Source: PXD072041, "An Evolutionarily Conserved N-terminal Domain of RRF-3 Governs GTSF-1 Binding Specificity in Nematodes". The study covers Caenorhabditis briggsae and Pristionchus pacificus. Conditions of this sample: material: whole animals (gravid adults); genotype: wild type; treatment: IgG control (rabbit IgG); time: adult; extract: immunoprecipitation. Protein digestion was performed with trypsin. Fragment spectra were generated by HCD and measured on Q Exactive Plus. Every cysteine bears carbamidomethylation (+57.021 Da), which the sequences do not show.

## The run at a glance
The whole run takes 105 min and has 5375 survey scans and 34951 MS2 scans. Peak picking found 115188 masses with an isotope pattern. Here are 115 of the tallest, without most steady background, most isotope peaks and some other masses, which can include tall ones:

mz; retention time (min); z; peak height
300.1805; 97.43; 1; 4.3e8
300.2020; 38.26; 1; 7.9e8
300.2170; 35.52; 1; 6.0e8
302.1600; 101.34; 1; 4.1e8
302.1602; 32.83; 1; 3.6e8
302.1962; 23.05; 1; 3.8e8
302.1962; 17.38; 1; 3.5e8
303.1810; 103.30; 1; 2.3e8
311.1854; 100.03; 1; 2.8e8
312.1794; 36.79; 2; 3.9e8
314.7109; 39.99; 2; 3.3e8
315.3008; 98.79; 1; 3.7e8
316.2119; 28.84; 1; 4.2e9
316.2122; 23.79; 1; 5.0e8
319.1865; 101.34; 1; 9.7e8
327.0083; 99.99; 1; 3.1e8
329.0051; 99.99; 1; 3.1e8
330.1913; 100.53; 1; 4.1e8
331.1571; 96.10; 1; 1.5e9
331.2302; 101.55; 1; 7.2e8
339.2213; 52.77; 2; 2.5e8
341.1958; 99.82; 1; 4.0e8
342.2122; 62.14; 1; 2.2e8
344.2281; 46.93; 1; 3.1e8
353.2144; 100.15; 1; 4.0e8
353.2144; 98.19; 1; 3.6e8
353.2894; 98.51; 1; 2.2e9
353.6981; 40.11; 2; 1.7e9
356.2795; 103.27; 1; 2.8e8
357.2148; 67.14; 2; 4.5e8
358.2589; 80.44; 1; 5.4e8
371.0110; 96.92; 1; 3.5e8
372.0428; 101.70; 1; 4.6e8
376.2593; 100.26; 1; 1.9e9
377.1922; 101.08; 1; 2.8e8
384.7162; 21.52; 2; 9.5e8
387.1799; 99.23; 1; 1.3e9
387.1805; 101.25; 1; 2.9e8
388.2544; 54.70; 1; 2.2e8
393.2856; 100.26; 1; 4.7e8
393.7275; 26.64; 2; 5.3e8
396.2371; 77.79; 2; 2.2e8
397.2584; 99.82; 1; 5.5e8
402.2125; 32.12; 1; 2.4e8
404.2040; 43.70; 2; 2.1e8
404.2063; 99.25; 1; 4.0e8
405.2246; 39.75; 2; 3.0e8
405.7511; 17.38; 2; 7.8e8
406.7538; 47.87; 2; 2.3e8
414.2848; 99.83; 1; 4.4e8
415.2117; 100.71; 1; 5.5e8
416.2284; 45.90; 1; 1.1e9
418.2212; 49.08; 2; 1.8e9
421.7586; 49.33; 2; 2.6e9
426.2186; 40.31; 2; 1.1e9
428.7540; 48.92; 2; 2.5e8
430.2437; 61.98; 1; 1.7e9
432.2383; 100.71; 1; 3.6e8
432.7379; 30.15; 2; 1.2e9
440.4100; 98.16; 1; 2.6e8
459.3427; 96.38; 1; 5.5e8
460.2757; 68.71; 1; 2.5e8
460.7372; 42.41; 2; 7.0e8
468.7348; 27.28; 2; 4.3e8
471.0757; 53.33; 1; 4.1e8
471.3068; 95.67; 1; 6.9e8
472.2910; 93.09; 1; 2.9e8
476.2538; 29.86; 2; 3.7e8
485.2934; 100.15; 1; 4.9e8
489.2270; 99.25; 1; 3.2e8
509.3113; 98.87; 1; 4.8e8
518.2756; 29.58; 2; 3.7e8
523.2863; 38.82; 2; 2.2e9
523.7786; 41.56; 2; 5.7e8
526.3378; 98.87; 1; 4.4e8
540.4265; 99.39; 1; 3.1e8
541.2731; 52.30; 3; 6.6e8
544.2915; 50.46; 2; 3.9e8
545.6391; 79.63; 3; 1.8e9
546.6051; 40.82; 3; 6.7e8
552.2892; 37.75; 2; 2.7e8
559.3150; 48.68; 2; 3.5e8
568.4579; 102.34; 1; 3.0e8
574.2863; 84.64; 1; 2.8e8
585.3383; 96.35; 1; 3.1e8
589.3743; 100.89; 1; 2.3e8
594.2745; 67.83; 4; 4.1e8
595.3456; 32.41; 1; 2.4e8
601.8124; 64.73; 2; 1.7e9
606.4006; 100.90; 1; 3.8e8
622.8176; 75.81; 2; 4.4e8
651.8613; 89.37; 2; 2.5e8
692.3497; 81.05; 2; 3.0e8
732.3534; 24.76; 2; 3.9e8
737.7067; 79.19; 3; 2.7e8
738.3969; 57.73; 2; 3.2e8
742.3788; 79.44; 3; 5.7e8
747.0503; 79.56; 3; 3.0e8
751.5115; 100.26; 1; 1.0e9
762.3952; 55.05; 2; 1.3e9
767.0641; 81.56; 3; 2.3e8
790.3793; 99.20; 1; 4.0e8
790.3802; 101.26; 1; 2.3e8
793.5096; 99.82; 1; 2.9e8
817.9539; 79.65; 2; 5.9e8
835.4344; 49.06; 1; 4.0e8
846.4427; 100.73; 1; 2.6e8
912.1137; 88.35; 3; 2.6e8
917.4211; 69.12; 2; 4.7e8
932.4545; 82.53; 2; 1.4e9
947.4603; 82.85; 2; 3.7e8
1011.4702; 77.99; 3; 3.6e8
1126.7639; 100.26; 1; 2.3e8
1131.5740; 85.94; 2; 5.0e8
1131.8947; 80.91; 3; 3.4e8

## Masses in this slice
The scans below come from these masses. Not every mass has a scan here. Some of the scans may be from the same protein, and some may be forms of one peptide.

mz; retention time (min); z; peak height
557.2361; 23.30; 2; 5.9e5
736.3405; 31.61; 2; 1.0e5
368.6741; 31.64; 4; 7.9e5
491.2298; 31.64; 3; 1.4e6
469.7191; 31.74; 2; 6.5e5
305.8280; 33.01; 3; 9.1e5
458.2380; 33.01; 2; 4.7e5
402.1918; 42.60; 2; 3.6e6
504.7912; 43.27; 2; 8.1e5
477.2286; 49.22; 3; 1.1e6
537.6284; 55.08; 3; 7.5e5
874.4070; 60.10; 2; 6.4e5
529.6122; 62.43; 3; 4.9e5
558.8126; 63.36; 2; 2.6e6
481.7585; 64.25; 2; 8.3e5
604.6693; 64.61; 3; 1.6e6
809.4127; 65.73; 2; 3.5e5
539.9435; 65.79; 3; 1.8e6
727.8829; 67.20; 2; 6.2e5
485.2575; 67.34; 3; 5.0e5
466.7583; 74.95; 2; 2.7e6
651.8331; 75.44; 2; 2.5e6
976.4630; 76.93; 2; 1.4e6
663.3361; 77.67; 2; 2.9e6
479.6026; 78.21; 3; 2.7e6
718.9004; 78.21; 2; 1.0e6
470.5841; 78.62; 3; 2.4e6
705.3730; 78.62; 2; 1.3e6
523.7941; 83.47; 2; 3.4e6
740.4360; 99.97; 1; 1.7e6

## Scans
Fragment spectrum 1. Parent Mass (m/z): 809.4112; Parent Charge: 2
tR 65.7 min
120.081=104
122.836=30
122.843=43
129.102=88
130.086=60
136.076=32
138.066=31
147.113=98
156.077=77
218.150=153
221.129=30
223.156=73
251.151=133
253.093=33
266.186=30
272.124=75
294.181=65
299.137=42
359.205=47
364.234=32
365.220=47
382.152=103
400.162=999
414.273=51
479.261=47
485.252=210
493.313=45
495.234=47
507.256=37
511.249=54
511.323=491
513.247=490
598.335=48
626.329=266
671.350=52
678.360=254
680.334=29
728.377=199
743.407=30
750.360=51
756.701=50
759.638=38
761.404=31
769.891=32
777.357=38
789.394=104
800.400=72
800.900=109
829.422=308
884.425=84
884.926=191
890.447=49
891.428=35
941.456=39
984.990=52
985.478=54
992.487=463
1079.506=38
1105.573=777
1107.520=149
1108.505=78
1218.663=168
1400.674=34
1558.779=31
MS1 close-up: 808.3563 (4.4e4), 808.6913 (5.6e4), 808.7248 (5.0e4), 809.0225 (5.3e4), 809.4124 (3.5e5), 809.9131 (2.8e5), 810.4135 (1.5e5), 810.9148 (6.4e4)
Sequence: FDHILYTGCPPVAK (prob. 0.99)
Source protein: Alh-4 (WBGene00099110, A0A2A6BZH6, Pristionchus pacificus)
Fragment matches:
m/z 147.113: y1
m/z 218.150: y2
m/z 414.273: y4
m/z 511.323: y5
m/z 671.350: y6
m/z 728.377: y7
m/z 829.422: y8
m/z 992.487: y9
m/z 1105.573: y10
m/z 1218.663: y11
m/z 678.360: y12^2
m/z 400.162: b3
m/z 513.247: b4
m/z 626.329: b5
m/z 789.394: b6
m/z 890.447: b7
m/z 1400.674: b12
m/z 129.102: y1-H2O
m/z 130.086: y1-NH3
m/z 382.152: b3-H2O
m/z 495.234: b4-H2O
m/z 485.252: a4
m/z 598.335: a5
m/z 761.404: a6
m/z 800.400: precursor-H2O^2
m/z 800.900: precursor-NH3^2
m/z 223.156: HI-CO internal
m/z 251.151: HI internal
m/z 253.093: DH internal
m/z 294.181: PPV internal
m/z 364.234: HIL internal
m/z 365.220: PPVA internal
m/z 479.261: DHIL internal
m/z 120.081: imm(F)
m/z 136.076: imm(Y)

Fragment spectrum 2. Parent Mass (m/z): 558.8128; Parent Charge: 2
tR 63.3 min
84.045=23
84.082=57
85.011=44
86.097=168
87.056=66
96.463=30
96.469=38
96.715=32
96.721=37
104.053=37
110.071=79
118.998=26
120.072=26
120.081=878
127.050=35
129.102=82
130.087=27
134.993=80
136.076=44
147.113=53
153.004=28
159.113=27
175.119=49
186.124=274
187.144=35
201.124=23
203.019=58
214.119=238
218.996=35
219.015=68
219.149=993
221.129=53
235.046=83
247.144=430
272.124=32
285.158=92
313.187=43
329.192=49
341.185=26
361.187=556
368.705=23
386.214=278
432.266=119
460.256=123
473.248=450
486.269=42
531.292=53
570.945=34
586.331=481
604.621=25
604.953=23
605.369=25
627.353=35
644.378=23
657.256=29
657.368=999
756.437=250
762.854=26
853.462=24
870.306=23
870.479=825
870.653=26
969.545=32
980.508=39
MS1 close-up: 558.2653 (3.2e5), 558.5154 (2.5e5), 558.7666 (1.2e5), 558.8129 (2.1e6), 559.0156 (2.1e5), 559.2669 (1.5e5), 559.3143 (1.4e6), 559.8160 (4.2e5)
Sequence: FVNVALSGPGR (prob. 0.99)
Source protein: 40S ribosomal protein S30 (WBGene00273011, A0A454XT18, Pristionchus pacificus)
Fragment matches:
m/z 175.119: y1
m/z 329.192: y3
m/z 386.214: y4
m/z 473.248: y5
m/z 586.331: y6
m/z 657.368: y7
m/z 756.437: y8
m/z 870.479: y9
m/z 969.545: y10
m/z 247.144: b2
m/z 361.187: b3
m/z 460.256: b4
m/z 531.292: b5
m/z 644.378: b6
m/z 285.158: y6-NH3^2
m/z 627.353: b6-NH3
m/z 219.149: a2
m/z 186.124: VN-CO internal
m/z 201.124: LS internal
m/z 214.119: VN internal
m/z 313.187: VNV internal
m/z 86.097: imm(L/I)
m/z 87.056: imm(N)
m/z 120.081: imm(F)

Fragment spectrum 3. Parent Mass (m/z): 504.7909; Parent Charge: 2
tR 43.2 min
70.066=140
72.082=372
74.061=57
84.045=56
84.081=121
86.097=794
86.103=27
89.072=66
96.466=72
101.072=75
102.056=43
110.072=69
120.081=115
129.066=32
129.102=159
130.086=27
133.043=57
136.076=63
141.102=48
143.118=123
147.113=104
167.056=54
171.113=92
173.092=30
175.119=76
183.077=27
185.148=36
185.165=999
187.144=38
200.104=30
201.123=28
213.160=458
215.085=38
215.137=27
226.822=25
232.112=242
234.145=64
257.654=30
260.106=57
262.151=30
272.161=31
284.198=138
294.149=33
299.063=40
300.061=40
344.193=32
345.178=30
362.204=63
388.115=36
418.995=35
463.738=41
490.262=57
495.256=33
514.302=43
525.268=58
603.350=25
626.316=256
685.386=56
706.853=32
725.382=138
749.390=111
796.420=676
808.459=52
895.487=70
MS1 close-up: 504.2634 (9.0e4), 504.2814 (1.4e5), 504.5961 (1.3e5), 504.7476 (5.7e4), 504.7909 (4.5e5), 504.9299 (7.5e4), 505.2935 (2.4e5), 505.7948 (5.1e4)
Sequence: LVAVTYQSK (prob. 0.99)
Source protein: Che-11 (WBGene00098684, A0A2A6B9K0, Pristionchus pacificus)
Fragment matches:
m/z 147.113: y1
m/z 234.145: y2
m/z 362.204: y3
m/z 525.268: y4
m/z 626.316: y5
m/z 725.382: y6
m/z 796.420: y7
m/z 895.487: y8
m/z 213.160: b2
m/z 284.198: b3
m/z 129.102: y1-H2O
m/z 130.086: y1-NH3
m/z 344.193: y3-H2O
m/z 345.178: y3-NH3
m/z 185.165: a2
m/z 143.118: VA-CO internal
m/z 171.113: VA internal
m/z 201.123: VT internal
m/z 272.161: AVT internal
m/z 72.082: imm(V)
m/z 74.061: imm(T)
m/z 84.045: imm(Q-NH3)
m/z 84.081: imm(K-NH3)
m/z 86.097: imm(L/I)
m/z 101.072: imm(Q)
m/z 136.076: imm(Y)

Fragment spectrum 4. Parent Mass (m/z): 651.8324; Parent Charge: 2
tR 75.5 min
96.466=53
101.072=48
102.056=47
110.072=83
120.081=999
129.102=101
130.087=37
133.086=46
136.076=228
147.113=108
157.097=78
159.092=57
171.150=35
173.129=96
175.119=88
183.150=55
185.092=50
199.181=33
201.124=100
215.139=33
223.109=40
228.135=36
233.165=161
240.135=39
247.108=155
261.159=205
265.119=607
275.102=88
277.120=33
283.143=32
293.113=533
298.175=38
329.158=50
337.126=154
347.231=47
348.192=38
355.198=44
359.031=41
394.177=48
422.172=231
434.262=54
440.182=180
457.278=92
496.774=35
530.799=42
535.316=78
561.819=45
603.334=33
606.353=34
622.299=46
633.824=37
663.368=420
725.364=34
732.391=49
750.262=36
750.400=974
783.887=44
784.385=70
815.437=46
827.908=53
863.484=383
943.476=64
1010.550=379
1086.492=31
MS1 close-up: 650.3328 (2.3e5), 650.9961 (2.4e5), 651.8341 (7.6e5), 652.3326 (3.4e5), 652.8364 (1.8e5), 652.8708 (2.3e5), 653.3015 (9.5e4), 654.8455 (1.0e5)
Sequence: EYFLSGATSSLK (prob. 0.99)
Source protein: Alh-4 (WBGene00099110, A0A2A6BZH6, Pristionchus pacificus)
Fragment matches:
m/z 147.113: y1
m/z 347.231: y3
m/z 434.262: y4
m/z 606.353: y6
m/z 663.368: y7
m/z 750.400: y8
m/z 863.484: y9
m/z 1010.550: y10
m/z 293.113: b2
m/z 440.182: b3
m/z 129.102: y1-H2O
m/z 130.087: y1-NH3
m/z 732.391: y8-H2O
m/z 496.774: y10-H2O^2
m/z 275.102: b2-H2O
m/z 422.172: b3-H2O
m/z 102.056: a1
m/z 265.119: a2
m/z 173.129: LS-CO internal
m/z 201.124: LS internal
m/z 233.165: FL-CO internal
m/z 261.159: FL internal
m/z 348.192: FLS internal
m/z 120.081: imm(F)
m/z 136.076: imm(Y)

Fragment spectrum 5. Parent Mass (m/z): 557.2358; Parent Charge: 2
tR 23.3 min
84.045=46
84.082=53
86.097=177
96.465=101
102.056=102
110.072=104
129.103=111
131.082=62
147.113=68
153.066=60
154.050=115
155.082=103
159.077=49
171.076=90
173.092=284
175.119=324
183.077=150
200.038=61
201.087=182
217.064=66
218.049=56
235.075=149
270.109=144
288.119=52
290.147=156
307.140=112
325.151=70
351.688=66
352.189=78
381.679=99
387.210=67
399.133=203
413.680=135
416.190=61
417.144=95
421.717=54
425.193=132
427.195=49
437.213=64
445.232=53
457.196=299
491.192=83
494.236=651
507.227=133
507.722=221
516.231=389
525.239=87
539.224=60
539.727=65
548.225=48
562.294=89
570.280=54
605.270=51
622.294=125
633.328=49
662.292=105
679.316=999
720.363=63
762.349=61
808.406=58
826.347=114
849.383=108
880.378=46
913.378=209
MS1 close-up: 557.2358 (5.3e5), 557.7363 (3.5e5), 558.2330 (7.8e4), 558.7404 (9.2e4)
Sequence: EASM(ox)GQGFDR (prob. 0.99)
Source protein: Prx-14 (WBGene00281276, A0A2A6BH55, Pristionchus pacificus)
Fragment matches:
m/z 175.119: y1
m/z 290.147: y2
m/z 437.213: y3
m/z 494.236: y4
m/z 622.294: y5
m/z 679.316: y6
m/z 826.347: y7
m/z 413.680: y7^2
m/z 913.378: y8
m/z 457.196: y8^2
m/z 201.087: b2
m/z 288.119: b3
m/z 605.270: y5-NH3
m/z 662.292: y6-NH3
m/z 762.349: y7-CH4SO
m/z 381.679: y7-CH4SO^2
m/z 849.383: y8-CH4SO
m/z 425.193: y8-CH4SO^2
m/z 183.077: b2-H2O
m/z 270.109: b3-H2O
m/z 417.144: b4-H2O
m/z 102.056: a1
m/z 173.092: a2
m/z 525.239: precursor-CH4SO^2
m/z 548.225: precursor-H2O^2
m/z 131.082: AS-CO internal
m/z 159.077: AS internal
m/z 217.064: SM(ox)-H2O internal
m/z 235.075: SM(ox) internal
m/z 84.045: imm(E-H2O)
Looks chimeric with: HIGHISGASSSASSNVR [z=3] - b4 445.232, y5 562.294, y6 633.328, y7 720.363

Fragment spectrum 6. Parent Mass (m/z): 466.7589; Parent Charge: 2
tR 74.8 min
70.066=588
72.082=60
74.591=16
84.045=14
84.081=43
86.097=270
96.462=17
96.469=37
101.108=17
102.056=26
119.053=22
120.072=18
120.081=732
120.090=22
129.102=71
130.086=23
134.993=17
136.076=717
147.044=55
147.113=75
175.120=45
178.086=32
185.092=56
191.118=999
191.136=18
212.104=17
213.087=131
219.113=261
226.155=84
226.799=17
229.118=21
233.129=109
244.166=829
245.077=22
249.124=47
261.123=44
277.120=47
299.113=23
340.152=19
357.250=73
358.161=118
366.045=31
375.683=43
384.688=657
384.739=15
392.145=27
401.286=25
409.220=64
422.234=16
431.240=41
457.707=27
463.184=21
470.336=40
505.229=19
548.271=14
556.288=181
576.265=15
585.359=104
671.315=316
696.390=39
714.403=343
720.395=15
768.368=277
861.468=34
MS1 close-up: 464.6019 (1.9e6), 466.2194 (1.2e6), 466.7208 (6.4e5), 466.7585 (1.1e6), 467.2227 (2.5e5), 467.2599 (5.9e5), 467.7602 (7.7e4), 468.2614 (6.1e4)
Sequence: AFEDIIPK (prob. 0.99)
Source protein: Alh-4 (WBGene00099110, A0A2A6BZH6, Pristionchus pacificus)
Fragment matches:
m/z 147.113: y1
m/z 244.166: y2
m/z 357.250: y3
m/z 470.336: y4
m/z 585.359: y5
m/z 714.403: y6
m/z 861.468: y7
m/z 431.240: y7^2
m/z 219.113: b2
m/z 463.184: b4
m/z 576.265: b5
m/z 129.102: y1-H2O
m/z 130.086: y1-NH3
m/z 226.155: y2-H2O
m/z 696.390: y6-H2O
m/z 422.234: y7-H2O^2
m/z 191.118: a2
m/z 548.271: a5
m/z 229.118: DI internal
m/z 245.077: ED internal
m/z 249.124: FE-CO internal
m/z 277.120: FE internal
m/z 340.152: EDI-H2O internal
m/z 358.161: EDI internal
m/z 392.145: FED internal
m/z 505.229: FEDI internal
m/z 70.066: imm(P)
m/z 84.045: imm(E-H2O)
m/z 84.081: imm(K-NH3)
m/z 86.097: imm(L/I)
m/z 101.108: imm(K)
m/z 102.056: imm(E)
m/z 120.081: imm(F)
Looks chimeric with: YPDFSFR [z=2] - y1 175.120, b2 261.123, y3 409.220, y4 556.288, y5 671.315, y6 768.368

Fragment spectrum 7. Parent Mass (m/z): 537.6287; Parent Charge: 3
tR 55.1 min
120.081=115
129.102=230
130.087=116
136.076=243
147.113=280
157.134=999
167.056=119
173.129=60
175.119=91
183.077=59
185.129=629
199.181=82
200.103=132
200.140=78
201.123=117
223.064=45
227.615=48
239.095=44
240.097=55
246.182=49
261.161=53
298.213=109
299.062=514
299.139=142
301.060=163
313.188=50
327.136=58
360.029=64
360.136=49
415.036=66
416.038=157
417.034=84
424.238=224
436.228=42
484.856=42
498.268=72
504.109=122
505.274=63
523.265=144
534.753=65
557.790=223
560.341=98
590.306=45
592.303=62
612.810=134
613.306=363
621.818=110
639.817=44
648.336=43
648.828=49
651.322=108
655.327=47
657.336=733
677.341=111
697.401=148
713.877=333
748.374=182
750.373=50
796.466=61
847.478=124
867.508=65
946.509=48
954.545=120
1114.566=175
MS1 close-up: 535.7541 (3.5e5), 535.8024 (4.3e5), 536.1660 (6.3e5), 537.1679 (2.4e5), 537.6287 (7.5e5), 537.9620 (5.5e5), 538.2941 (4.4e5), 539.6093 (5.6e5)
Sequence: ALIAQCSAVHSNLVK (prob. 0.99)
Source protein: Prx-14 (WBGene00281276, A0A2A6BH55, Pristionchus pacificus)
Fragment matches:
m/z 147.113: y1
m/z 246.182: y2
m/z 560.341: y5
m/z 697.401: y6
m/z 796.466: y7
m/z 867.508: y8
m/z 954.545: y9
m/z 1114.566: y10
m/z 557.790: y10^2
m/z 621.818: y11^2
m/z 713.877: y13^2
m/z 185.129: b2
m/z 298.213: b3
m/z 657.336: b6
m/z 129.102: y1-H2O
m/z 130.087: y1-NH3
m/z 612.810: y11-H2O^2
m/z 613.306: y11-NH3^2
m/z 648.336: y12-H2O^2
m/z 648.828: y12-NH3^2
m/z 157.134: a2
m/z 200.103: AQ internal
m/z 313.188: IAQ internal
m/z 360.136: AQC internal

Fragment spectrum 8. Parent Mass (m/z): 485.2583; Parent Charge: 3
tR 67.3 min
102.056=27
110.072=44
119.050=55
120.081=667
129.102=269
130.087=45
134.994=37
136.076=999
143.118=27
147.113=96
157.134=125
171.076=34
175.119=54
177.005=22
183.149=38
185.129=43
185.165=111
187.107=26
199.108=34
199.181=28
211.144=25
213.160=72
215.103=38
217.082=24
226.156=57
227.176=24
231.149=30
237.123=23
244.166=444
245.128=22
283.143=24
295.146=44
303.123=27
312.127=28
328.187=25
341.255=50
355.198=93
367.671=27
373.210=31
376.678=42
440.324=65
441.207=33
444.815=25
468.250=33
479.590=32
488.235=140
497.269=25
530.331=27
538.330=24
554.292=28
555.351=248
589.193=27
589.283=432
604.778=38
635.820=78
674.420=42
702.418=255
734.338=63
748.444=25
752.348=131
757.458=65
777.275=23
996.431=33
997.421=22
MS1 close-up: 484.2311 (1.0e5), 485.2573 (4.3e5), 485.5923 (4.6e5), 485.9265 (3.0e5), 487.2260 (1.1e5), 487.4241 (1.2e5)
Sequence: KVLVDFYTDEPK (prob. 0.99)
Source protein: Alh-4 (WBGene00099110, A0A2A6BZH6, Pristionchus pacificus)
Fragment matches:
m/z 147.113: y1
m/z 244.166: y2
m/z 373.210: y3
m/z 187.107: y3^2
m/z 488.235: y4
m/z 589.283: y5
m/z 295.146: y5^2
m/z 752.348: y6
m/z 376.678: y6^2
m/z 341.255: b3
m/z 440.324: b4
m/z 555.351: b5
m/z 702.418: b6
m/z 129.102: y1-H2O
m/z 130.087: y1-NH3
m/z 226.156: y2-H2O
m/z 355.198: y3-H2O
m/z 734.338: y6-H2O
m/z 367.671: y6-H2O^2
m/z 441.207: y7-H2O^2
m/z 996.431: y8-H2O
m/z 997.421: y8-NH3
m/z 211.144: b2-NH3
m/z 538.330: b5-NH3
m/z 185.165: VL-CO internal
m/z 213.160: VL internal
m/z 215.103: VD internal
m/z 217.082: TD internal
m/z 328.187: LVD internal
m/z 102.056: imm(E)
m/z 120.081: imm(F)
m/z 136.076: imm(Y)

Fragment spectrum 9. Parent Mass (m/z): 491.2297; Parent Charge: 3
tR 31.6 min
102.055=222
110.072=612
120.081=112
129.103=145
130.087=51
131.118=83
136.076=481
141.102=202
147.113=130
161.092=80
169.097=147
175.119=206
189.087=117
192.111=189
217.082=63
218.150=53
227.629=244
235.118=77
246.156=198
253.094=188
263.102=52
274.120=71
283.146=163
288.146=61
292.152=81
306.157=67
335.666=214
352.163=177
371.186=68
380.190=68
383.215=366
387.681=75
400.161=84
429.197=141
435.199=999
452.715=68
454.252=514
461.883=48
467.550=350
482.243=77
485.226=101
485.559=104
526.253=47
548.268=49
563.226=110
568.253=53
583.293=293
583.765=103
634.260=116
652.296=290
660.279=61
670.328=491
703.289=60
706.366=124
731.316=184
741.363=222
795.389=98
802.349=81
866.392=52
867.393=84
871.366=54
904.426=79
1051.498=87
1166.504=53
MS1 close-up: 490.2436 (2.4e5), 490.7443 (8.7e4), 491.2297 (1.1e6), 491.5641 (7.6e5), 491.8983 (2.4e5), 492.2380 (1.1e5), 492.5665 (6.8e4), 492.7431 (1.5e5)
Sequence: APHDFYASEAHAR (prob. 0.99)
Source protein: Prx-14 (WBGene00281276, A0A2A6BH55, Pristionchus pacificus)
Fragment matches:
m/z 175.119: y1
m/z 246.156: y2
m/z 383.215: y3
m/z 192.111: y3^2
m/z 454.252: y4
m/z 227.629: y4^2
m/z 583.293: y5
m/z 292.152: y5^2
m/z 670.328: y6
m/z 335.666: y6^2
m/z 741.363: y7
m/z 371.186: y7^2
m/z 904.426: y8
m/z 452.715: y8^2
m/z 1051.498: y9
m/z 526.253: y9^2
m/z 583.765: y10^2
m/z 652.296: y11^2
m/z 435.199: y11^3
m/z 467.550: y12^3
m/z 169.097: b2
m/z 306.157: b3
m/z 568.253: b5
m/z 731.316: b6
m/z 802.349: b7
m/z 283.146: y5-H2O^2
m/z 288.146: b3-H2O
m/z 871.366: b8-H2O
m/z 141.102: a2
m/z 485.226: precursor-H2O^3
m/z 485.559: precursor-NH3^3
m/z 189.087: SE-CO internal
m/z 217.082: SE internal
m/z 235.118: PH internal
m/z 253.094: HD internal
m/z 263.102: DF internal
m/z 400.161: HDF internal
m/z 563.226: HDFY internal
m/z 660.279: PHDFY internal
m/z 102.055: imm(E)
m/z 110.072: imm(H)
m/z 120.081: imm(F)
m/z 136.076: imm(Y)

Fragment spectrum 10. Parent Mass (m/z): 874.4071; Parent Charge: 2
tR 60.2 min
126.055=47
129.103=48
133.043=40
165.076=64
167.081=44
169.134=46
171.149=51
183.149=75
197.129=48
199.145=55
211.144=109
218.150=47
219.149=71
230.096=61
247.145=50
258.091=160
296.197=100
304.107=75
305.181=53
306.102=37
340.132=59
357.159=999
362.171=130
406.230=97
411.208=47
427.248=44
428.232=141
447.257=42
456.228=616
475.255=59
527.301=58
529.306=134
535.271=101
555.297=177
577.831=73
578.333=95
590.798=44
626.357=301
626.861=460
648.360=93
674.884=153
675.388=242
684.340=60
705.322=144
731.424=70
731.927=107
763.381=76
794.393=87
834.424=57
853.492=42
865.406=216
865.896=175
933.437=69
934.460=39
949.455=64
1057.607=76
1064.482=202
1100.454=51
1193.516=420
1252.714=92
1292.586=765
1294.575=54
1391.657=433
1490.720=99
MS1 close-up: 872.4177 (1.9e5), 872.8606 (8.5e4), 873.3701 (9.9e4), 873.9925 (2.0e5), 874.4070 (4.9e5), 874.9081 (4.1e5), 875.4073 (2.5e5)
Sequence: CPVVVEDDADIETSAK (prob. 0.99)
Source protein: Alh-4 (WBGene00099110, A0A2A6BZH6, Pristionchus pacificus)
Fragment matches:
m/z 218.150: y2
m/z 305.181: y3
m/z 406.230: y4
m/z 535.271: y5
m/z 648.360: y6
m/z 763.381: y7
m/z 834.424: y8
m/z 949.455: y9
m/z 1064.482: y10
m/z 1193.516: y11
m/z 1292.586: y12
m/z 1391.657: y13
m/z 1490.720: y14
m/z 794.393: y15^2
m/z 258.091: b2
m/z 357.159: b3
m/z 456.228: b4
m/z 555.297: b5
m/z 684.340: b6
m/z 1100.454: b10
m/z 129.103: y1-H2O
m/z 133.043: a1
m/z 230.096: a2
m/z 428.232: a4
m/z 527.301: a5
m/z 865.406: precursor-H2O^2
m/z 865.896: precursor-NH3^2
m/z 169.134: PV-CO internal
m/z 171.149: VV-CO internal
m/z 197.129: PV internal
m/z 199.145: VV internal
m/z 296.197: PVV internal

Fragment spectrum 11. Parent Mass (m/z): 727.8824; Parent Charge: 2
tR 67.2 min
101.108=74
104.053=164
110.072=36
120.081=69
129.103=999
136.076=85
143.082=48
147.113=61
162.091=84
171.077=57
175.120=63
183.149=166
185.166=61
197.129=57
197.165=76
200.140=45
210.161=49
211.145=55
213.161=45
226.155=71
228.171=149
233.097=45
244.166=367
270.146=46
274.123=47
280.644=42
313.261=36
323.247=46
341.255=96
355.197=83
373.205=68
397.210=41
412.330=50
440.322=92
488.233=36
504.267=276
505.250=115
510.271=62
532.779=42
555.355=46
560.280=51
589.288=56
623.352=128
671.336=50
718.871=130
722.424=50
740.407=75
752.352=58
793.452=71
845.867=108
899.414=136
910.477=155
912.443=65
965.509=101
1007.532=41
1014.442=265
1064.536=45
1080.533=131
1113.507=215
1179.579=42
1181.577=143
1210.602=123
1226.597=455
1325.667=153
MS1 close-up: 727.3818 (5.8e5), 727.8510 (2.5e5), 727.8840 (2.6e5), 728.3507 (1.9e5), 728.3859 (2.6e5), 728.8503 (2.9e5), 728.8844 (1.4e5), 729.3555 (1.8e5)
Sequence: KVLVDFYTDEPK isolated at M+1 (prob. 0.99)
Source protein: Alh-4 (WBGene00099110, A0A2A6BZH6, Pristionchus pacificus)
Fragment matches:
m/z 147.113: y1
m/z 244.166: y2
m/z 373.205: y3
m/z 488.233: y4
m/z 589.288: y5
m/z 752.352: y6
m/z 899.414: y7
m/z 1014.442: y8
m/z 1113.507: y9
m/z 1226.597: y10
m/z 1325.667: y11
m/z 228.171: b2
m/z 341.255: b3
m/z 440.322: b4
m/z 555.355: b5
m/z 1210.602: b10
m/z 129.103: y1-H2O
m/z 226.155: y2-H2O
m/z 355.197: y3-H2O
m/z 210.161: b2-H2O
m/z 211.145: b2-NH3
m/z 323.247: b3-H2O
m/z 1064.536: b9-NH3
m/z 101.108: a1
m/z 313.261: a3
m/z 412.330: a4
m/z 718.871: precursor-NH3^2
m/z 185.166: VL-CO internal
m/z 213.161: VL internal
m/z 120.081: imm(F)
m/z 136.076: imm(Y)

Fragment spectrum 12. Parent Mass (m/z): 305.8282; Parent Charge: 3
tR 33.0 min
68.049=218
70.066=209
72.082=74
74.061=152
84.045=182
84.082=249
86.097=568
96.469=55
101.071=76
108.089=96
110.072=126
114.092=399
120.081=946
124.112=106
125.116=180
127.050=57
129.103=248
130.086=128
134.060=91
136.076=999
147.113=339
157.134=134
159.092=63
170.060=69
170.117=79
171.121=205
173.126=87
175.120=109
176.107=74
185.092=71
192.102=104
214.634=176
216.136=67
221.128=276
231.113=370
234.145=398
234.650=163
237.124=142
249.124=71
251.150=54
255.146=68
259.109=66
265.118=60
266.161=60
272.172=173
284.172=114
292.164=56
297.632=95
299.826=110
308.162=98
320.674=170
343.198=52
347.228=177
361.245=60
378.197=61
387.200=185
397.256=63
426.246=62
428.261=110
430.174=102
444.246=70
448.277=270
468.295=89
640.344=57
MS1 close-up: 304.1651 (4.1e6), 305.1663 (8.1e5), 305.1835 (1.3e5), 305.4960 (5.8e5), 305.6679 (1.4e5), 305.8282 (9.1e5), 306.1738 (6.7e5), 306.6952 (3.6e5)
Sequence: QFGDALHK (prob. 0.99)
Source protein: Prx-14 (WBGene00281276, A0A2A6BH55, Pristionchus pacificus)
Fragment matches:
m/z 147.113: y1
m/z 74.061: y1^2
m/z 284.172: y2
m/z 397.256: y3
m/z 468.295: y4
m/z 234.650: y4^2
m/z 292.164: y5^2
m/z 640.344: y6
m/z 320.674: y6^2
m/z 129.103: y1-H2O
m/z 130.086: y1-NH3
m/z 266.161: y2-H2O
m/z 259.109: b2-NH3
m/z 430.174: b4-H2O
m/z 101.071: a1
m/z 299.826: precursor-H2O^3
m/z 84.045: imm(Q-NH3)
m/z 84.082: imm(K-NH3)
m/z 86.097: imm(L/I)
m/z 110.072: imm(H)
m/z 120.081: imm(F)

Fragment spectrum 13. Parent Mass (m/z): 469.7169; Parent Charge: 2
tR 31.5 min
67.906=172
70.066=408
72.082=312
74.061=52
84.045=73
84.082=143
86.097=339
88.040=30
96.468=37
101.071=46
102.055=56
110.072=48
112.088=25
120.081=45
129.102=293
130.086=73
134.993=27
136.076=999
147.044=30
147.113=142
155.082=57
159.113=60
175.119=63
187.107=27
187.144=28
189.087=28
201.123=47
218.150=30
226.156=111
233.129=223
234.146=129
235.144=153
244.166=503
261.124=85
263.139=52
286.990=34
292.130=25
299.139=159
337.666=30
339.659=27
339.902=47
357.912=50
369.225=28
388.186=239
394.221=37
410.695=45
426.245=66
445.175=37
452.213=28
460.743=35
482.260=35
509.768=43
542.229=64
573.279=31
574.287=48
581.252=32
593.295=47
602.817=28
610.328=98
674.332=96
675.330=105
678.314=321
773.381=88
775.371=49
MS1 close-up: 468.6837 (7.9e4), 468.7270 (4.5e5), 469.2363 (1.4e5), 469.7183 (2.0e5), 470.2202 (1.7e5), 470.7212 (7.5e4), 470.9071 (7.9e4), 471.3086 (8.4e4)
Sequence: YPPMTDSK (prob. 0.65)
Source protein: Alh-4 (WBGene00099110, A0A2A6BZH6, Pristionchus pacificus), if the peptide is right
Fragment matches:
m/z 147.113: y1
m/z 234.146: y2
m/z 581.252: y5
m/z 678.314: y6
m/z 339.659: y6^2
m/z 775.371: y7
m/z 388.186: y7^2
m/z 261.124: b2
m/z 129.102: y1-H2O
m/z 130.086: y1-NH3
m/z 233.129: a2
m/z 445.175: PMTD internal
m/z 542.229: PPMTD internal
m/z 70.066: imm(P)
m/z 74.061: imm(T)
m/z 84.082: imm(K-NH3)
m/z 88.040: imm(D)
m/z 136.076: imm(Y)

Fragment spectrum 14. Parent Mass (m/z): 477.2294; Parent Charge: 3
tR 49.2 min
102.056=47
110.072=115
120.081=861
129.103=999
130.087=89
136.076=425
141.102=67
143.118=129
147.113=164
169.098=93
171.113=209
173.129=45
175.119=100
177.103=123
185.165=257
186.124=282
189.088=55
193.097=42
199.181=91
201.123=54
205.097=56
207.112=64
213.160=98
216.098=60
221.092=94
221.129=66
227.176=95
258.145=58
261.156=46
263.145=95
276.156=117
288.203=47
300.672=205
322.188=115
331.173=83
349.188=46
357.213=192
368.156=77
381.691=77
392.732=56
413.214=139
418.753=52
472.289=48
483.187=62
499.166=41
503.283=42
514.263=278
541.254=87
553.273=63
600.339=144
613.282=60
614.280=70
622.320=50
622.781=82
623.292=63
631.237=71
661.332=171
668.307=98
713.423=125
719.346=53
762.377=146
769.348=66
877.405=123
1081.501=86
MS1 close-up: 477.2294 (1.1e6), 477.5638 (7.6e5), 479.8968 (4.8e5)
Sequence: GKYGFDTFTHEK (prob. 0.99)
Source protein: Alh-4 (WBGene00099110, A0A2A6BZH6, Pristionchus pacificus)
Fragment matches:
m/z 147.113: y1
m/z 276.156: y2
m/z 413.214: y3
m/z 207.112: y3^2
m/z 514.263: y4
m/z 661.332: y5
m/z 331.173: y5^2
m/z 762.377: y6
m/z 381.691: y6^2
m/z 877.405: y7
m/z 1081.501: y9
m/z 541.254: y9^2
m/z 622.781: y10^2
m/z 186.124: b2
m/z 349.188: b3
m/z 553.273: b5
m/z 668.307: b6
m/z 769.348: b7
m/z 129.103: y1-H2O
m/z 130.087: y1-NH3
m/z 258.145: y2-H2O
m/z 614.280: y10-NH3^2
m/z 169.098: b2-NH3
m/z 177.103: GF-CO internal
m/z 193.097: YG-CO internal
m/z 205.097: GF internal
m/z 221.092: YG internal
m/z 368.156: THE internal
m/z 483.187: YGFD internal
m/z 102.056: imm(E)
m/z 110.072: imm(H)
m/z 120.081: imm(F)
m/z 136.076: imm(Y)

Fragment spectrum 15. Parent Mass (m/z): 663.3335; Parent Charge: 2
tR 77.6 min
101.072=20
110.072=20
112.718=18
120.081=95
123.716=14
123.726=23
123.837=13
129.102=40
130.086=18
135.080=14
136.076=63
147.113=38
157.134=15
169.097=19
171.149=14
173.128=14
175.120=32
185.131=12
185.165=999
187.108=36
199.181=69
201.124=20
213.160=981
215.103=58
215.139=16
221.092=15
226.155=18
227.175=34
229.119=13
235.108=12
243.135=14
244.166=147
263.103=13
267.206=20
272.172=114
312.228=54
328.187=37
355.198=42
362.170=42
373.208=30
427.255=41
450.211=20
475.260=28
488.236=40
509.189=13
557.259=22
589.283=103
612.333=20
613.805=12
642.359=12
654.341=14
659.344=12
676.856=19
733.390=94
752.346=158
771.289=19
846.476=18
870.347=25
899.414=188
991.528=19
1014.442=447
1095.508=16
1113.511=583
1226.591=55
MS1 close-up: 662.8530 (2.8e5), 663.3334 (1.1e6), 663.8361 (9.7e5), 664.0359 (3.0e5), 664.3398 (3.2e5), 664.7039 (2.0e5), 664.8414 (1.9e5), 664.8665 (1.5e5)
Compared with scan 8, this peptide measures about 128.10 Da lighter. Shared peaks include scan 8's y1, y2, y3, y4, y5 and y6. Moved by the same mass: scan 8's b3 to 213.160 (b2 here), b4 to 312.228 (b3 here), b5 to 427.255 (b4 here).
Sequence: VLVDFYTDEPK (prob. 0.99)
Source protein: Alh-4 (WBGene00099110, A0A2A6BZH6, Pristionchus pacificus)
Fragment matches:
m/z 147.113: y1
m/z 244.166: y2
m/z 373.208: y3
m/z 488.236: y4
m/z 589.283: y5
m/z 752.346: y6
m/z 899.414: y7
m/z 450.211: y7^2
m/z 1014.442: y8
m/z 1113.511: y9
m/z 557.259: y9^2
m/z 1226.591: y10
m/z 613.805: y10^2
m/z 213.160: b2
m/z 312.228: b3
m/z 427.255: b4
m/z 129.102: y1-H2O
m/z 130.086: y1-NH3
m/z 226.155: y2-H2O
m/z 355.198: y3-H2O
m/z 1095.508: y9-H2O
m/z 185.165: a2
m/z 187.108: VD-CO internal
m/z 215.103: VD internal
m/z 235.108: DF-CO internal
m/z 263.103: DF internal
m/z 328.187: LVD internal
m/z 362.170: VDF internal
m/z 509.189: YTDE internal
m/z 120.081: imm(F)
m/z 136.076: imm(Y)

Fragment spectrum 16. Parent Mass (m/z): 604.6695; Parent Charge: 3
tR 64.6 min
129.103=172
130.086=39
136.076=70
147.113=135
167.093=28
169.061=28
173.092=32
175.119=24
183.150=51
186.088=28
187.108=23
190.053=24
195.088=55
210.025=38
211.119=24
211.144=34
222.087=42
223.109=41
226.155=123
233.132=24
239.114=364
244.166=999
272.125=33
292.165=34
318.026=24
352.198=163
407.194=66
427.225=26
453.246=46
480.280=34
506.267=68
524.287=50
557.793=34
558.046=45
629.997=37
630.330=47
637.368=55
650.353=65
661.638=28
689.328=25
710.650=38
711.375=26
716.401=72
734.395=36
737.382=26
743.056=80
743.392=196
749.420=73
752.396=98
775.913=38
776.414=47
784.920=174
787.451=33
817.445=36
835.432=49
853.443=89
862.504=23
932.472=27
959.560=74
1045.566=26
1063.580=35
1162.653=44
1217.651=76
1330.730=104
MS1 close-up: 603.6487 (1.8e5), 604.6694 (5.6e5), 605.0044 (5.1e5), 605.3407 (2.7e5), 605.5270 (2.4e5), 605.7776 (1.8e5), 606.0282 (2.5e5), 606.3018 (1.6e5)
Sequence: THLTALDTPLVYKDPK (prob. 0.99)
Source protein: Alh-4 (WBGene00099110, A0A2A6BZH6, Pristionchus pacificus)
Fragment matches:
m/z 147.113: y1
m/z 244.166: y2
m/z 650.353: y5
m/z 749.420: y6
m/z 862.504: y7
m/z 959.560: y8
m/z 480.280: y8^2
m/z 787.451: y14^2
m/z 239.114: b2
m/z 352.198: b3
m/z 453.246: b4
m/z 524.287: b5
m/z 637.368: b6
m/z 752.396: b7
m/z 853.443: b8
m/z 427.225: b8^2
m/z 1063.580: b10
m/z 1162.653: b11
m/z 784.920: b14^2
m/z 129.103: y1-H2O
m/z 130.086: y1-NH3
m/z 226.155: y2-H2O
m/z 835.432: b8-H2O
m/z 1045.566: b10-H2O
m/z 775.913: b14-H2O^2
m/z 776.414: b14-NH3^2
m/z 211.119: a2
m/z 173.092: TA internal
m/z 183.150: PL-CO internal
m/z 211.144: PL internal
m/z 292.165: YK internal
m/z 407.194: YKD internal
m/z 716.401: PLVYKD internal
m/z 136.076: imm(Y)

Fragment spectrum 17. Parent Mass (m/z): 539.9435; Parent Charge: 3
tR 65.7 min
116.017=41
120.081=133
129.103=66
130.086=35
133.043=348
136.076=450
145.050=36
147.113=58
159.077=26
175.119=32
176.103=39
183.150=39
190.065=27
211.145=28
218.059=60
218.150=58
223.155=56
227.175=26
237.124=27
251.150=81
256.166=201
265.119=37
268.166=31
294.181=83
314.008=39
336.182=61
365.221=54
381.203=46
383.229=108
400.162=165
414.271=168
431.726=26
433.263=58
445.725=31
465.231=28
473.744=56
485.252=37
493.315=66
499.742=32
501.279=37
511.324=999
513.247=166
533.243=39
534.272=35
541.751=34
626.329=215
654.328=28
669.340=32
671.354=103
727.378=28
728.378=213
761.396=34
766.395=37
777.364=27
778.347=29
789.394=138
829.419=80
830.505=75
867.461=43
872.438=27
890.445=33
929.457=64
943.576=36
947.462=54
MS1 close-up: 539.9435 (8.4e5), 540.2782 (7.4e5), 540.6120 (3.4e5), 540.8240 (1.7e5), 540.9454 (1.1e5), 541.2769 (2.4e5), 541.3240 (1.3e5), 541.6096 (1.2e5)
Same neutral mass as scan 1, in a different charge state and at about the same time. Shared peaks include that scan's b7, y1, y2, y4, y5, y6, y7 and y8.
Sequence: FDHILYTGCPPVAK (prob. 0.99)
Source protein: Alh-4 (WBGene00099110, A0A2A6BZH6, Pristionchus pacificus)
Fragment matches:
m/z 147.113: y1
m/z 218.150: y2
m/z 414.271: y4
m/z 511.324: y5
m/z 256.166: y5^2
m/z 671.354: y6
m/z 336.182: y6^2
m/z 728.378: y7
m/z 829.419: y8
m/z 400.162: b3
m/z 513.247: b4
m/z 626.329: b5
m/z 789.394: b6
m/z 890.445: b7
m/z 445.725: b7^2
m/z 947.462: b8
m/z 129.103: y1-H2O
m/z 130.086: y1-NH3
m/z 654.328: y6-NH3
m/z 872.438: b7-H2O
m/z 929.457: b8-H2O
m/z 465.231: b8-H2O^2
m/z 485.252: a4
m/z 761.396: a6
m/z 159.077: TG internal
m/z 190.065: GC-CO internal
m/z 218.059: GC internal
m/z 223.155: HI-CO internal
m/z 227.175: IL internal
m/z 237.124: YT-CO internal
m/z 251.150: HI internal
m/z 265.119: YT internal
m/z 268.166: PVA internal
m/z 294.181: PPV internal
m/z 365.221: PPVA internal
m/z 120.081: imm(F)
m/z 133.043: imm(C(cam))
m/z 136.076: imm(Y)

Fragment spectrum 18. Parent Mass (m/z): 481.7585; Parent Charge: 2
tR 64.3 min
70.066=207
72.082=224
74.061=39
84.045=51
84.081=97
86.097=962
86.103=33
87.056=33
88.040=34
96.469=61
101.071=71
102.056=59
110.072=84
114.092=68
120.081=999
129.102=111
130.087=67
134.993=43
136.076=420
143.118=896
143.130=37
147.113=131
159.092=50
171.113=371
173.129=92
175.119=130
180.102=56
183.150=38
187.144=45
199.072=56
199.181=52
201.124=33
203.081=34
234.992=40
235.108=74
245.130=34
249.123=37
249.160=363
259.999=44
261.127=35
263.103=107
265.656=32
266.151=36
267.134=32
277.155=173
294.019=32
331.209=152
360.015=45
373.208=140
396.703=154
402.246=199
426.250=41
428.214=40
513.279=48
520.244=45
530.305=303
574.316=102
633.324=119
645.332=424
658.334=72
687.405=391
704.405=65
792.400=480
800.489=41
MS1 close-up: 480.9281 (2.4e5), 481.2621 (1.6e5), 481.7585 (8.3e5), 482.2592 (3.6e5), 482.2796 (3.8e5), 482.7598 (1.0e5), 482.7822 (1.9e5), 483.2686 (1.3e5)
Sequence: GLFDQAGVR (prob. 0.90)
Source protein: Che-11 (WBGene00098684, A0A2A6B9K0, Pristionchus pacificus)
Fragment matches:
m/z 175.119: y1
m/z 331.209: y3
m/z 402.246: y4
m/z 530.305: y5
m/z 265.656: y5^2
m/z 645.332: y6
m/z 792.400: y7
m/z 396.703: y7^2
m/z 171.113: b2
m/z 513.279: y5-NH3
m/z 143.118: a2
m/z 235.108: FD-CO internal
m/z 263.103: FD internal
m/z 72.082: imm(V)
m/z 84.045: imm(Q-NH3)
m/z 86.097: imm(L/I)
m/z 88.040: imm(D)
m/z 101.071: imm(Q)
m/z 120.081: imm(F)

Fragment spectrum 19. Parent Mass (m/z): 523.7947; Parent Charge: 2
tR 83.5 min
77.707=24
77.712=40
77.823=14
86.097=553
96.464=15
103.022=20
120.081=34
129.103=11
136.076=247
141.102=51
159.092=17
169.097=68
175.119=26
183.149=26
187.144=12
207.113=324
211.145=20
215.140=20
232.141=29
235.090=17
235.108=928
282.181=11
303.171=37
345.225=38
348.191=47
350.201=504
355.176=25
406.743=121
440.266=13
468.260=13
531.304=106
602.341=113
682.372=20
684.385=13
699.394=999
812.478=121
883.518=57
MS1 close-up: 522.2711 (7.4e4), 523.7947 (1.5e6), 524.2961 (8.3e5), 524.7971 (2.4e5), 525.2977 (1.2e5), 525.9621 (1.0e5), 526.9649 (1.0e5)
Sequence: YALPAWLGR (prob. 0.99)
Source protein: Alh-4 (WBGene00099110, A0A2A6BZH6, Pristionchus pacificus)
Fragment matches:
m/z 175.119: y1
m/z 232.141: y2
m/z 345.225: y3
m/z 531.304: y4
m/z 602.341: y5
m/z 699.394: y6
m/z 350.201: y6^2
m/z 812.478: y7
m/z 406.743: y7^2
m/z 883.518: y8
m/z 235.108: b2
m/z 348.191: b3
m/z 682.372: y6-NH3
m/z 207.113: a2
m/z 141.102: PA-CO internal
m/z 169.097: PA internal
m/z 183.149: LP-CO internal
m/z 211.145: LP internal
m/z 282.181: ALP internal
m/z 355.176: PAW internal
m/z 468.260: LPAW internal
m/z 86.097: imm(L/I)
m/z 136.076: imm(Y)
m/z 159.092: imm(W)

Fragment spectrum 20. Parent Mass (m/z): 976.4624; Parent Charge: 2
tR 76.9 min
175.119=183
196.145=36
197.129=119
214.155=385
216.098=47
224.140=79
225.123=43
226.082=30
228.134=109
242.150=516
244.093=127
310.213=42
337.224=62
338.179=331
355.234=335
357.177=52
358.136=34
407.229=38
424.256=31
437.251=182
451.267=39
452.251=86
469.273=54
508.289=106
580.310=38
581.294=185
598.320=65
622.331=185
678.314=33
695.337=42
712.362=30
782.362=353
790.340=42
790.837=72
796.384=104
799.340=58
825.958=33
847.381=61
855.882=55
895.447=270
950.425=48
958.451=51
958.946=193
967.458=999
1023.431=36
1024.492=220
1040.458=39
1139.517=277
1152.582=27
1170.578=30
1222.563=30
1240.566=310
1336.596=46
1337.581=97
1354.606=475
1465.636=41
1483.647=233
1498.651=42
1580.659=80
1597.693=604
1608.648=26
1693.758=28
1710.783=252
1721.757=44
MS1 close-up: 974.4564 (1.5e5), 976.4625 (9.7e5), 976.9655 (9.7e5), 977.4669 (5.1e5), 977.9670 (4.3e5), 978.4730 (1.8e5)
Sequence: QLINENTDELCNAVYR (prob. 0.99)
Source protein: Alh-4 (WBGene00099110, A0A2A6BZH6, Pristionchus pacificus)
Fragment matches:
m/z 175.119: y1
m/z 338.179: y2
m/z 437.251: y3
m/z 508.289: y4
m/z 622.331: y5
m/z 782.362: y6
m/z 895.447: y7
m/z 1024.492: y8
m/z 1139.517: y9
m/z 1240.566: y10
m/z 1354.606: y11
m/z 1483.647: y12
m/z 1597.693: y13
m/z 1710.783: y14
m/z 242.150: b2
m/z 355.234: b3
m/z 469.273: b4
m/z 598.320: b5
m/z 712.362: b6
m/z 1222.563: y10-H2O
m/z 1336.596: y11-H2O
m/z 1337.581: y11-NH3
m/z 1465.636: y12-H2O
m/z 1580.659: y13-NH3
m/z 790.340: y13-H2O^2
m/z 790.837: y13-NH3^2
m/z 1693.758: y14-NH3
m/z 847.381: y14-NH3^2
m/z 224.140: b2-H2O
m/z 225.123: b2-NH3
m/z 337.224: b3-H2O
m/z 451.267: b4-H2O
m/z 452.251: b4-NH3
m/z 580.310: b5-H2O
m/z 581.294: b5-NH3
m/z 695.337: b6-NH3
m/z 796.384: b7-NH3
m/z 1040.458: b9-NH3
m/z 1498.651: b13-NH3
m/z 214.155: a2
m/z 967.458: precursor-H2O^2
m/z 216.098: NT internal
m/z 226.082: NE-H2O internal
m/z 228.134: IN internal
m/z 244.093: NE internal
m/z 357.177: INE internal
m/z 358.136: NEN internal

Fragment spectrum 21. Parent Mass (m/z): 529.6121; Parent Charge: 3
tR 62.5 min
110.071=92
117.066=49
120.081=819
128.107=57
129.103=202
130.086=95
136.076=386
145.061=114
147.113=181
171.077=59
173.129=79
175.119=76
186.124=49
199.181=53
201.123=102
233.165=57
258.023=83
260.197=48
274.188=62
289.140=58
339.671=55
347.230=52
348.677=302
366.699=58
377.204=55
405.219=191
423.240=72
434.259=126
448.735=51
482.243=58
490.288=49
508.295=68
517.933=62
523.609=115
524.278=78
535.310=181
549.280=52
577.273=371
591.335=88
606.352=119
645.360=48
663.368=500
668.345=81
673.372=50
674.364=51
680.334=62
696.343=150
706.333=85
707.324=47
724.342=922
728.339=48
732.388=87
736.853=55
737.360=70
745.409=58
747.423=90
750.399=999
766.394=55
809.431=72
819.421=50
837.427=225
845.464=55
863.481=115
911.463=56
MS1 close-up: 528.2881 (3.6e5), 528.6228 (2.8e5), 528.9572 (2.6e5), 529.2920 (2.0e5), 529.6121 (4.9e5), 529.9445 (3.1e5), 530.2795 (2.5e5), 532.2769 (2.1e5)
Compared with scan 4, the neutral mass is about 284.16 Da heavier. Recurring here: scan 4's y1, y3, y4, y6, y7, y8 and y9. Shifted by that mass: that scan's b2 to 577.273 (b4 here), b3 to 724.342 (b5 here).
Sequence: QREYFLSGATSSLK (prob. 0.99)
Source protein: Alh-4 (WBGene00099110, A0A2A6BZH6, Pristionchus pacificus)
Fragment matches:
m/z 147.113: y1
m/z 260.197: y2
m/z 347.230: y3
m/z 434.259: y4
m/z 535.310: y5
m/z 606.352: y6
m/z 663.368: y7
m/z 750.399: y8
m/z 863.481: y9
m/z 577.273: b4
m/z 289.140: b4^2
m/z 724.342: b5
m/z 837.427: b6
m/z 129.103: y1-H2O
m/z 130.086: y1-NH3
m/z 645.360: y7-H2O
m/z 732.388: y8-H2O
m/z 366.699: y8-H2O^2
m/z 423.240: y9-H2O^2
m/z 706.333: b5-H2O
m/z 819.421: b6-H2O
m/z 482.243: b8-H2O^2
m/z 549.280: a4
m/z 696.343: a5
m/z 809.431: a6
m/z 523.609: precursor-H2O^3
m/z 117.066: SG-CO internal
m/z 145.061: SG internal
m/z 173.129: LS-CO internal
m/z 201.123: LS internal
m/z 120.081: imm(F)
m/z 136.076: imm(Y)

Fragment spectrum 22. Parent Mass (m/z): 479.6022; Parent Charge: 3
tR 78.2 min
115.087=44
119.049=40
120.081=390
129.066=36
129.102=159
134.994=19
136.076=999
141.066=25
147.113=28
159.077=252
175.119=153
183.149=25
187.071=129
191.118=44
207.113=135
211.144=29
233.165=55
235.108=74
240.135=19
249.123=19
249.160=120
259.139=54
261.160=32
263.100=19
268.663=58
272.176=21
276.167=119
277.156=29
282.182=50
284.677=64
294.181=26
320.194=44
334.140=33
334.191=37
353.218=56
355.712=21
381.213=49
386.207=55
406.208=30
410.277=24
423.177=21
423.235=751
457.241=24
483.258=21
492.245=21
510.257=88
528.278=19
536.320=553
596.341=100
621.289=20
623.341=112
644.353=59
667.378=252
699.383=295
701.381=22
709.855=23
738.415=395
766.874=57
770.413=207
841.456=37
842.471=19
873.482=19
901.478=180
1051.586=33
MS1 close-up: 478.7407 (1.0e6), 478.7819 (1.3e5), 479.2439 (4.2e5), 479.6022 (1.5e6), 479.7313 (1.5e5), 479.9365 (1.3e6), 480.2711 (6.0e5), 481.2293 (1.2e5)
Sequence: AGEKPLAAYIFTR (prob. 0.99)
Source protein: Alh-4 (WBGene00099110, A0A2A6BZH6, Pristionchus pacificus)
Fragment matches:
m/z 175.119: y1
m/z 276.167: y2
m/z 423.235: y3
m/z 536.320: y4
m/z 268.663: y4^2
m/z 699.383: y5
m/z 770.413: y6
m/z 841.456: y7
m/z 1051.586: y9
m/z 129.066: b2
m/z 386.207: b4
m/z 483.258: b5
m/z 596.341: b6
m/z 667.378: b7
m/z 334.191: b7^2
m/z 738.415: b8
m/z 901.478: b9
m/z 259.139: y2-NH3
m/z 406.208: y3-NH3
m/z 873.482: a9
m/z 159.077: GE-CO internal
m/z 183.149: PL-CO internal
m/z 187.071: GE internal
m/z 207.113: AY-CO internal
m/z 211.144: PL internal
m/z 233.165: IF-CO internal
m/z 235.108: AY internal
m/z 249.123: FT internal
m/z 249.160: YI-CO internal
m/z 261.160: IF internal
m/z 277.156: YI internal
m/z 282.182: PLA internal
m/z 353.218: PLAA internal
m/z 410.277: KPLA internal
m/z 120.081: imm(F)
m/z 136.076: imm(Y)

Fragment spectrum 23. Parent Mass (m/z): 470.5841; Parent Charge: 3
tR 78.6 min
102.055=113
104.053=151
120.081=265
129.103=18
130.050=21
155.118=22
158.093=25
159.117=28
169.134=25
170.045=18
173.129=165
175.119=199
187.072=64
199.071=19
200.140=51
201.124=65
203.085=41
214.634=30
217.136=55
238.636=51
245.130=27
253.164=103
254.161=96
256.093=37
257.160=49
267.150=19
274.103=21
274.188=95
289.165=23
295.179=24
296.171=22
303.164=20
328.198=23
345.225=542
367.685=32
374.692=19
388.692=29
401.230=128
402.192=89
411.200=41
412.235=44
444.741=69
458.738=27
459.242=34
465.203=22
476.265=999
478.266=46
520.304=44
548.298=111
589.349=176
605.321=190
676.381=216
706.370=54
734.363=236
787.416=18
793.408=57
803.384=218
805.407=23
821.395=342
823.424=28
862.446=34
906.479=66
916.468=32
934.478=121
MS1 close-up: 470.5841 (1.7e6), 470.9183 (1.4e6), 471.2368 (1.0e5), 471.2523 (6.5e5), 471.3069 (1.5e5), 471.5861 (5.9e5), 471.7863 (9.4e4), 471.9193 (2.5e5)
Sequence: RPFFGESLMAVR (prob. 0.99)
Source protein: Alh-4 (WBGene00099110, A0A2A6BZH6, Pristionchus pacificus)
Fragment matches:
m/z 175.119: y1
m/z 274.188: y2
m/z 345.225: y3
m/z 476.265: y4
m/z 238.636: y4^2
m/z 589.349: y5
m/z 295.179: y5^2
m/z 676.381: y6
m/z 862.446: y8
m/z 254.161: b2
m/z 401.230: b3
m/z 548.298: b4
m/z 605.321: b5
m/z 303.164: b5^2
m/z 734.363: b6
m/z 367.685: b6^2
m/z 821.395: b7
m/z 411.200: b7^2
m/z 934.478: b8
m/z 158.093: y1-NH3
m/z 257.160: y2-NH3
m/z 328.198: y3-NH3
m/z 459.242: y4-NH3
m/z 787.416: y7-H2O
m/z 803.384: b7-H2O
m/z 402.192: b7-H2O^2
m/z 916.468: b8-H2O
m/z 458.738: b8-H2O^2
m/z 520.304: a4
m/z 706.370: a6
m/z 906.479: a8
m/z 173.129: SL-CO internal
m/z 187.072: GE internal
m/z 201.124: SL internal
m/z 203.085: MA internal
m/z 217.136: PF-CO internal
m/z 245.130: PF internal
m/z 256.093: GES-H2O internal
m/z 274.103: GES internal
m/z 102.055: imm(E)
m/z 104.053: imm(M)
m/z 120.081: imm(F)

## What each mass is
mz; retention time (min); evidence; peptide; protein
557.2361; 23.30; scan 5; EASM(ox)GQGFDR; Prx-14 (A0A2A6BH55)
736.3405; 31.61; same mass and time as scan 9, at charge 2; APHDFYASEAHAR; Prx-14 (A0A2A6BH55)
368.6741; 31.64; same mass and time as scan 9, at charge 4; APHDFYASEAHAR; Prx-14 (A0A2A6BH55)
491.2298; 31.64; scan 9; APHDFYASEAHAR; Prx-14 (A0A2A6BH55)
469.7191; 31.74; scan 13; YPPMTDSK (uncertain); Alh-4 (A0A2A6BZH6), if the peptide is right
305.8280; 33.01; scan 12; QFGDALHK; Prx-14 (A0A2A6BH55)
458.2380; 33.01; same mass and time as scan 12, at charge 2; QFGDALHK; Prx-14 (A0A2A6BH55)
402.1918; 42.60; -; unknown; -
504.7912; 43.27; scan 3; LVAVTYQSK; Che-11 (A0A2A6B9K0)
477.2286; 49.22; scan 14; GKYGFDTFTHEK; Alh-4 (A0A2A6BZH6)
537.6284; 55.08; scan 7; ALIAQCSAVHSNLVK; Prx-14 (A0A2A6BH55)
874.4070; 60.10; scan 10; CPVVVEDDADIETSAK; Alh-4 (A0A2A6BZH6)
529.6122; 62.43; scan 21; QREYFLSGATSSLK; Alh-4 (A0A2A6BZH6)
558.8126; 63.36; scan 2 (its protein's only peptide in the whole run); FVNVALSGPGR; 40S ribosomal protein S30 (A0A454XT18) (rests on one peptide)
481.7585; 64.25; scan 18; GLFDQAGVR; Che-11 (A0A2A6B9K0)
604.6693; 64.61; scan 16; THLTALDTPLVYKDPK; Alh-4 (A0A2A6BZH6)
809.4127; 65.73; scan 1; FDHILYTGCPPVAK; Alh-4 (A0A2A6BZH6)
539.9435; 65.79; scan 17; FDHILYTGCPPVAK; Alh-4 (A0A2A6BZH6)
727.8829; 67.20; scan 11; KVLVDFYTDEPK isolated at M+1; Alh-4 (A0A2A6BZH6)
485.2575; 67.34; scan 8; KVLVDFYTDEPK; Alh-4 (A0A2A6BZH6)
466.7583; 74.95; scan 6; AFEDIIPK; Alh-4 (A0A2A6BZH6)
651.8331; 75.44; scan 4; EYFLSGATSSLK; Alh-4 (A0A2A6BZH6)
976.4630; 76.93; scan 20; QLINENTDELCNAVYR; Alh-4 (A0A2A6BZH6)
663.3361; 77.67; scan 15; VLVDFYTDEPK; Alh-4 (A0A2A6BZH6)
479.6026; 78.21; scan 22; AGEKPLAAYIFTR; Alh-4 (A0A2A6BZH6)
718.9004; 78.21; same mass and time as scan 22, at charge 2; AGEKPLAAYIFTR; Alh-4 (A0A2A6BZH6)
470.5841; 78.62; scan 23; RPFFGESLMAVR; Alh-4 (A0A2A6BZH6)
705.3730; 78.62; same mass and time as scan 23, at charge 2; RPFFGESLMAVR; Alh-4 (A0A2A6BZH6)
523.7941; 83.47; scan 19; YALPAWLGR; Alh-4 (A0A2A6BZH6)
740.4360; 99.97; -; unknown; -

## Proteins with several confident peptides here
- Scans 1, 4, 6, 8, 10, 11, 14, 15, 16, 17, 19, 20, 21, 22 and 23: 13 peptides of Alh-4 (WBGene00099110, A0A2A6BZH6, Pristionchus pacificus). These scans cover residues 50-63, 74-89, 129-144, 188-195, 220-233, 254-269, 305-316, 398-410, 456-467, 472-483 and 503-511 of its 972 residues. Scan 13 may belong here too.
- Scans 3 and 18: 2 peptides of Che-11 (WBGene00098684, A0A2A6B9K0, Pristionchus pacificus). These scans cover residues 95-112 of its 1573 residues.
- Scans 5, 7, 9 and 12: 4 peptides of Prx-14 (WBGene00281276, A0A2A6BH55, Pristionchus pacificus). These scans cover residues 527-551, 566-578 and 633-640 of its 911 residues.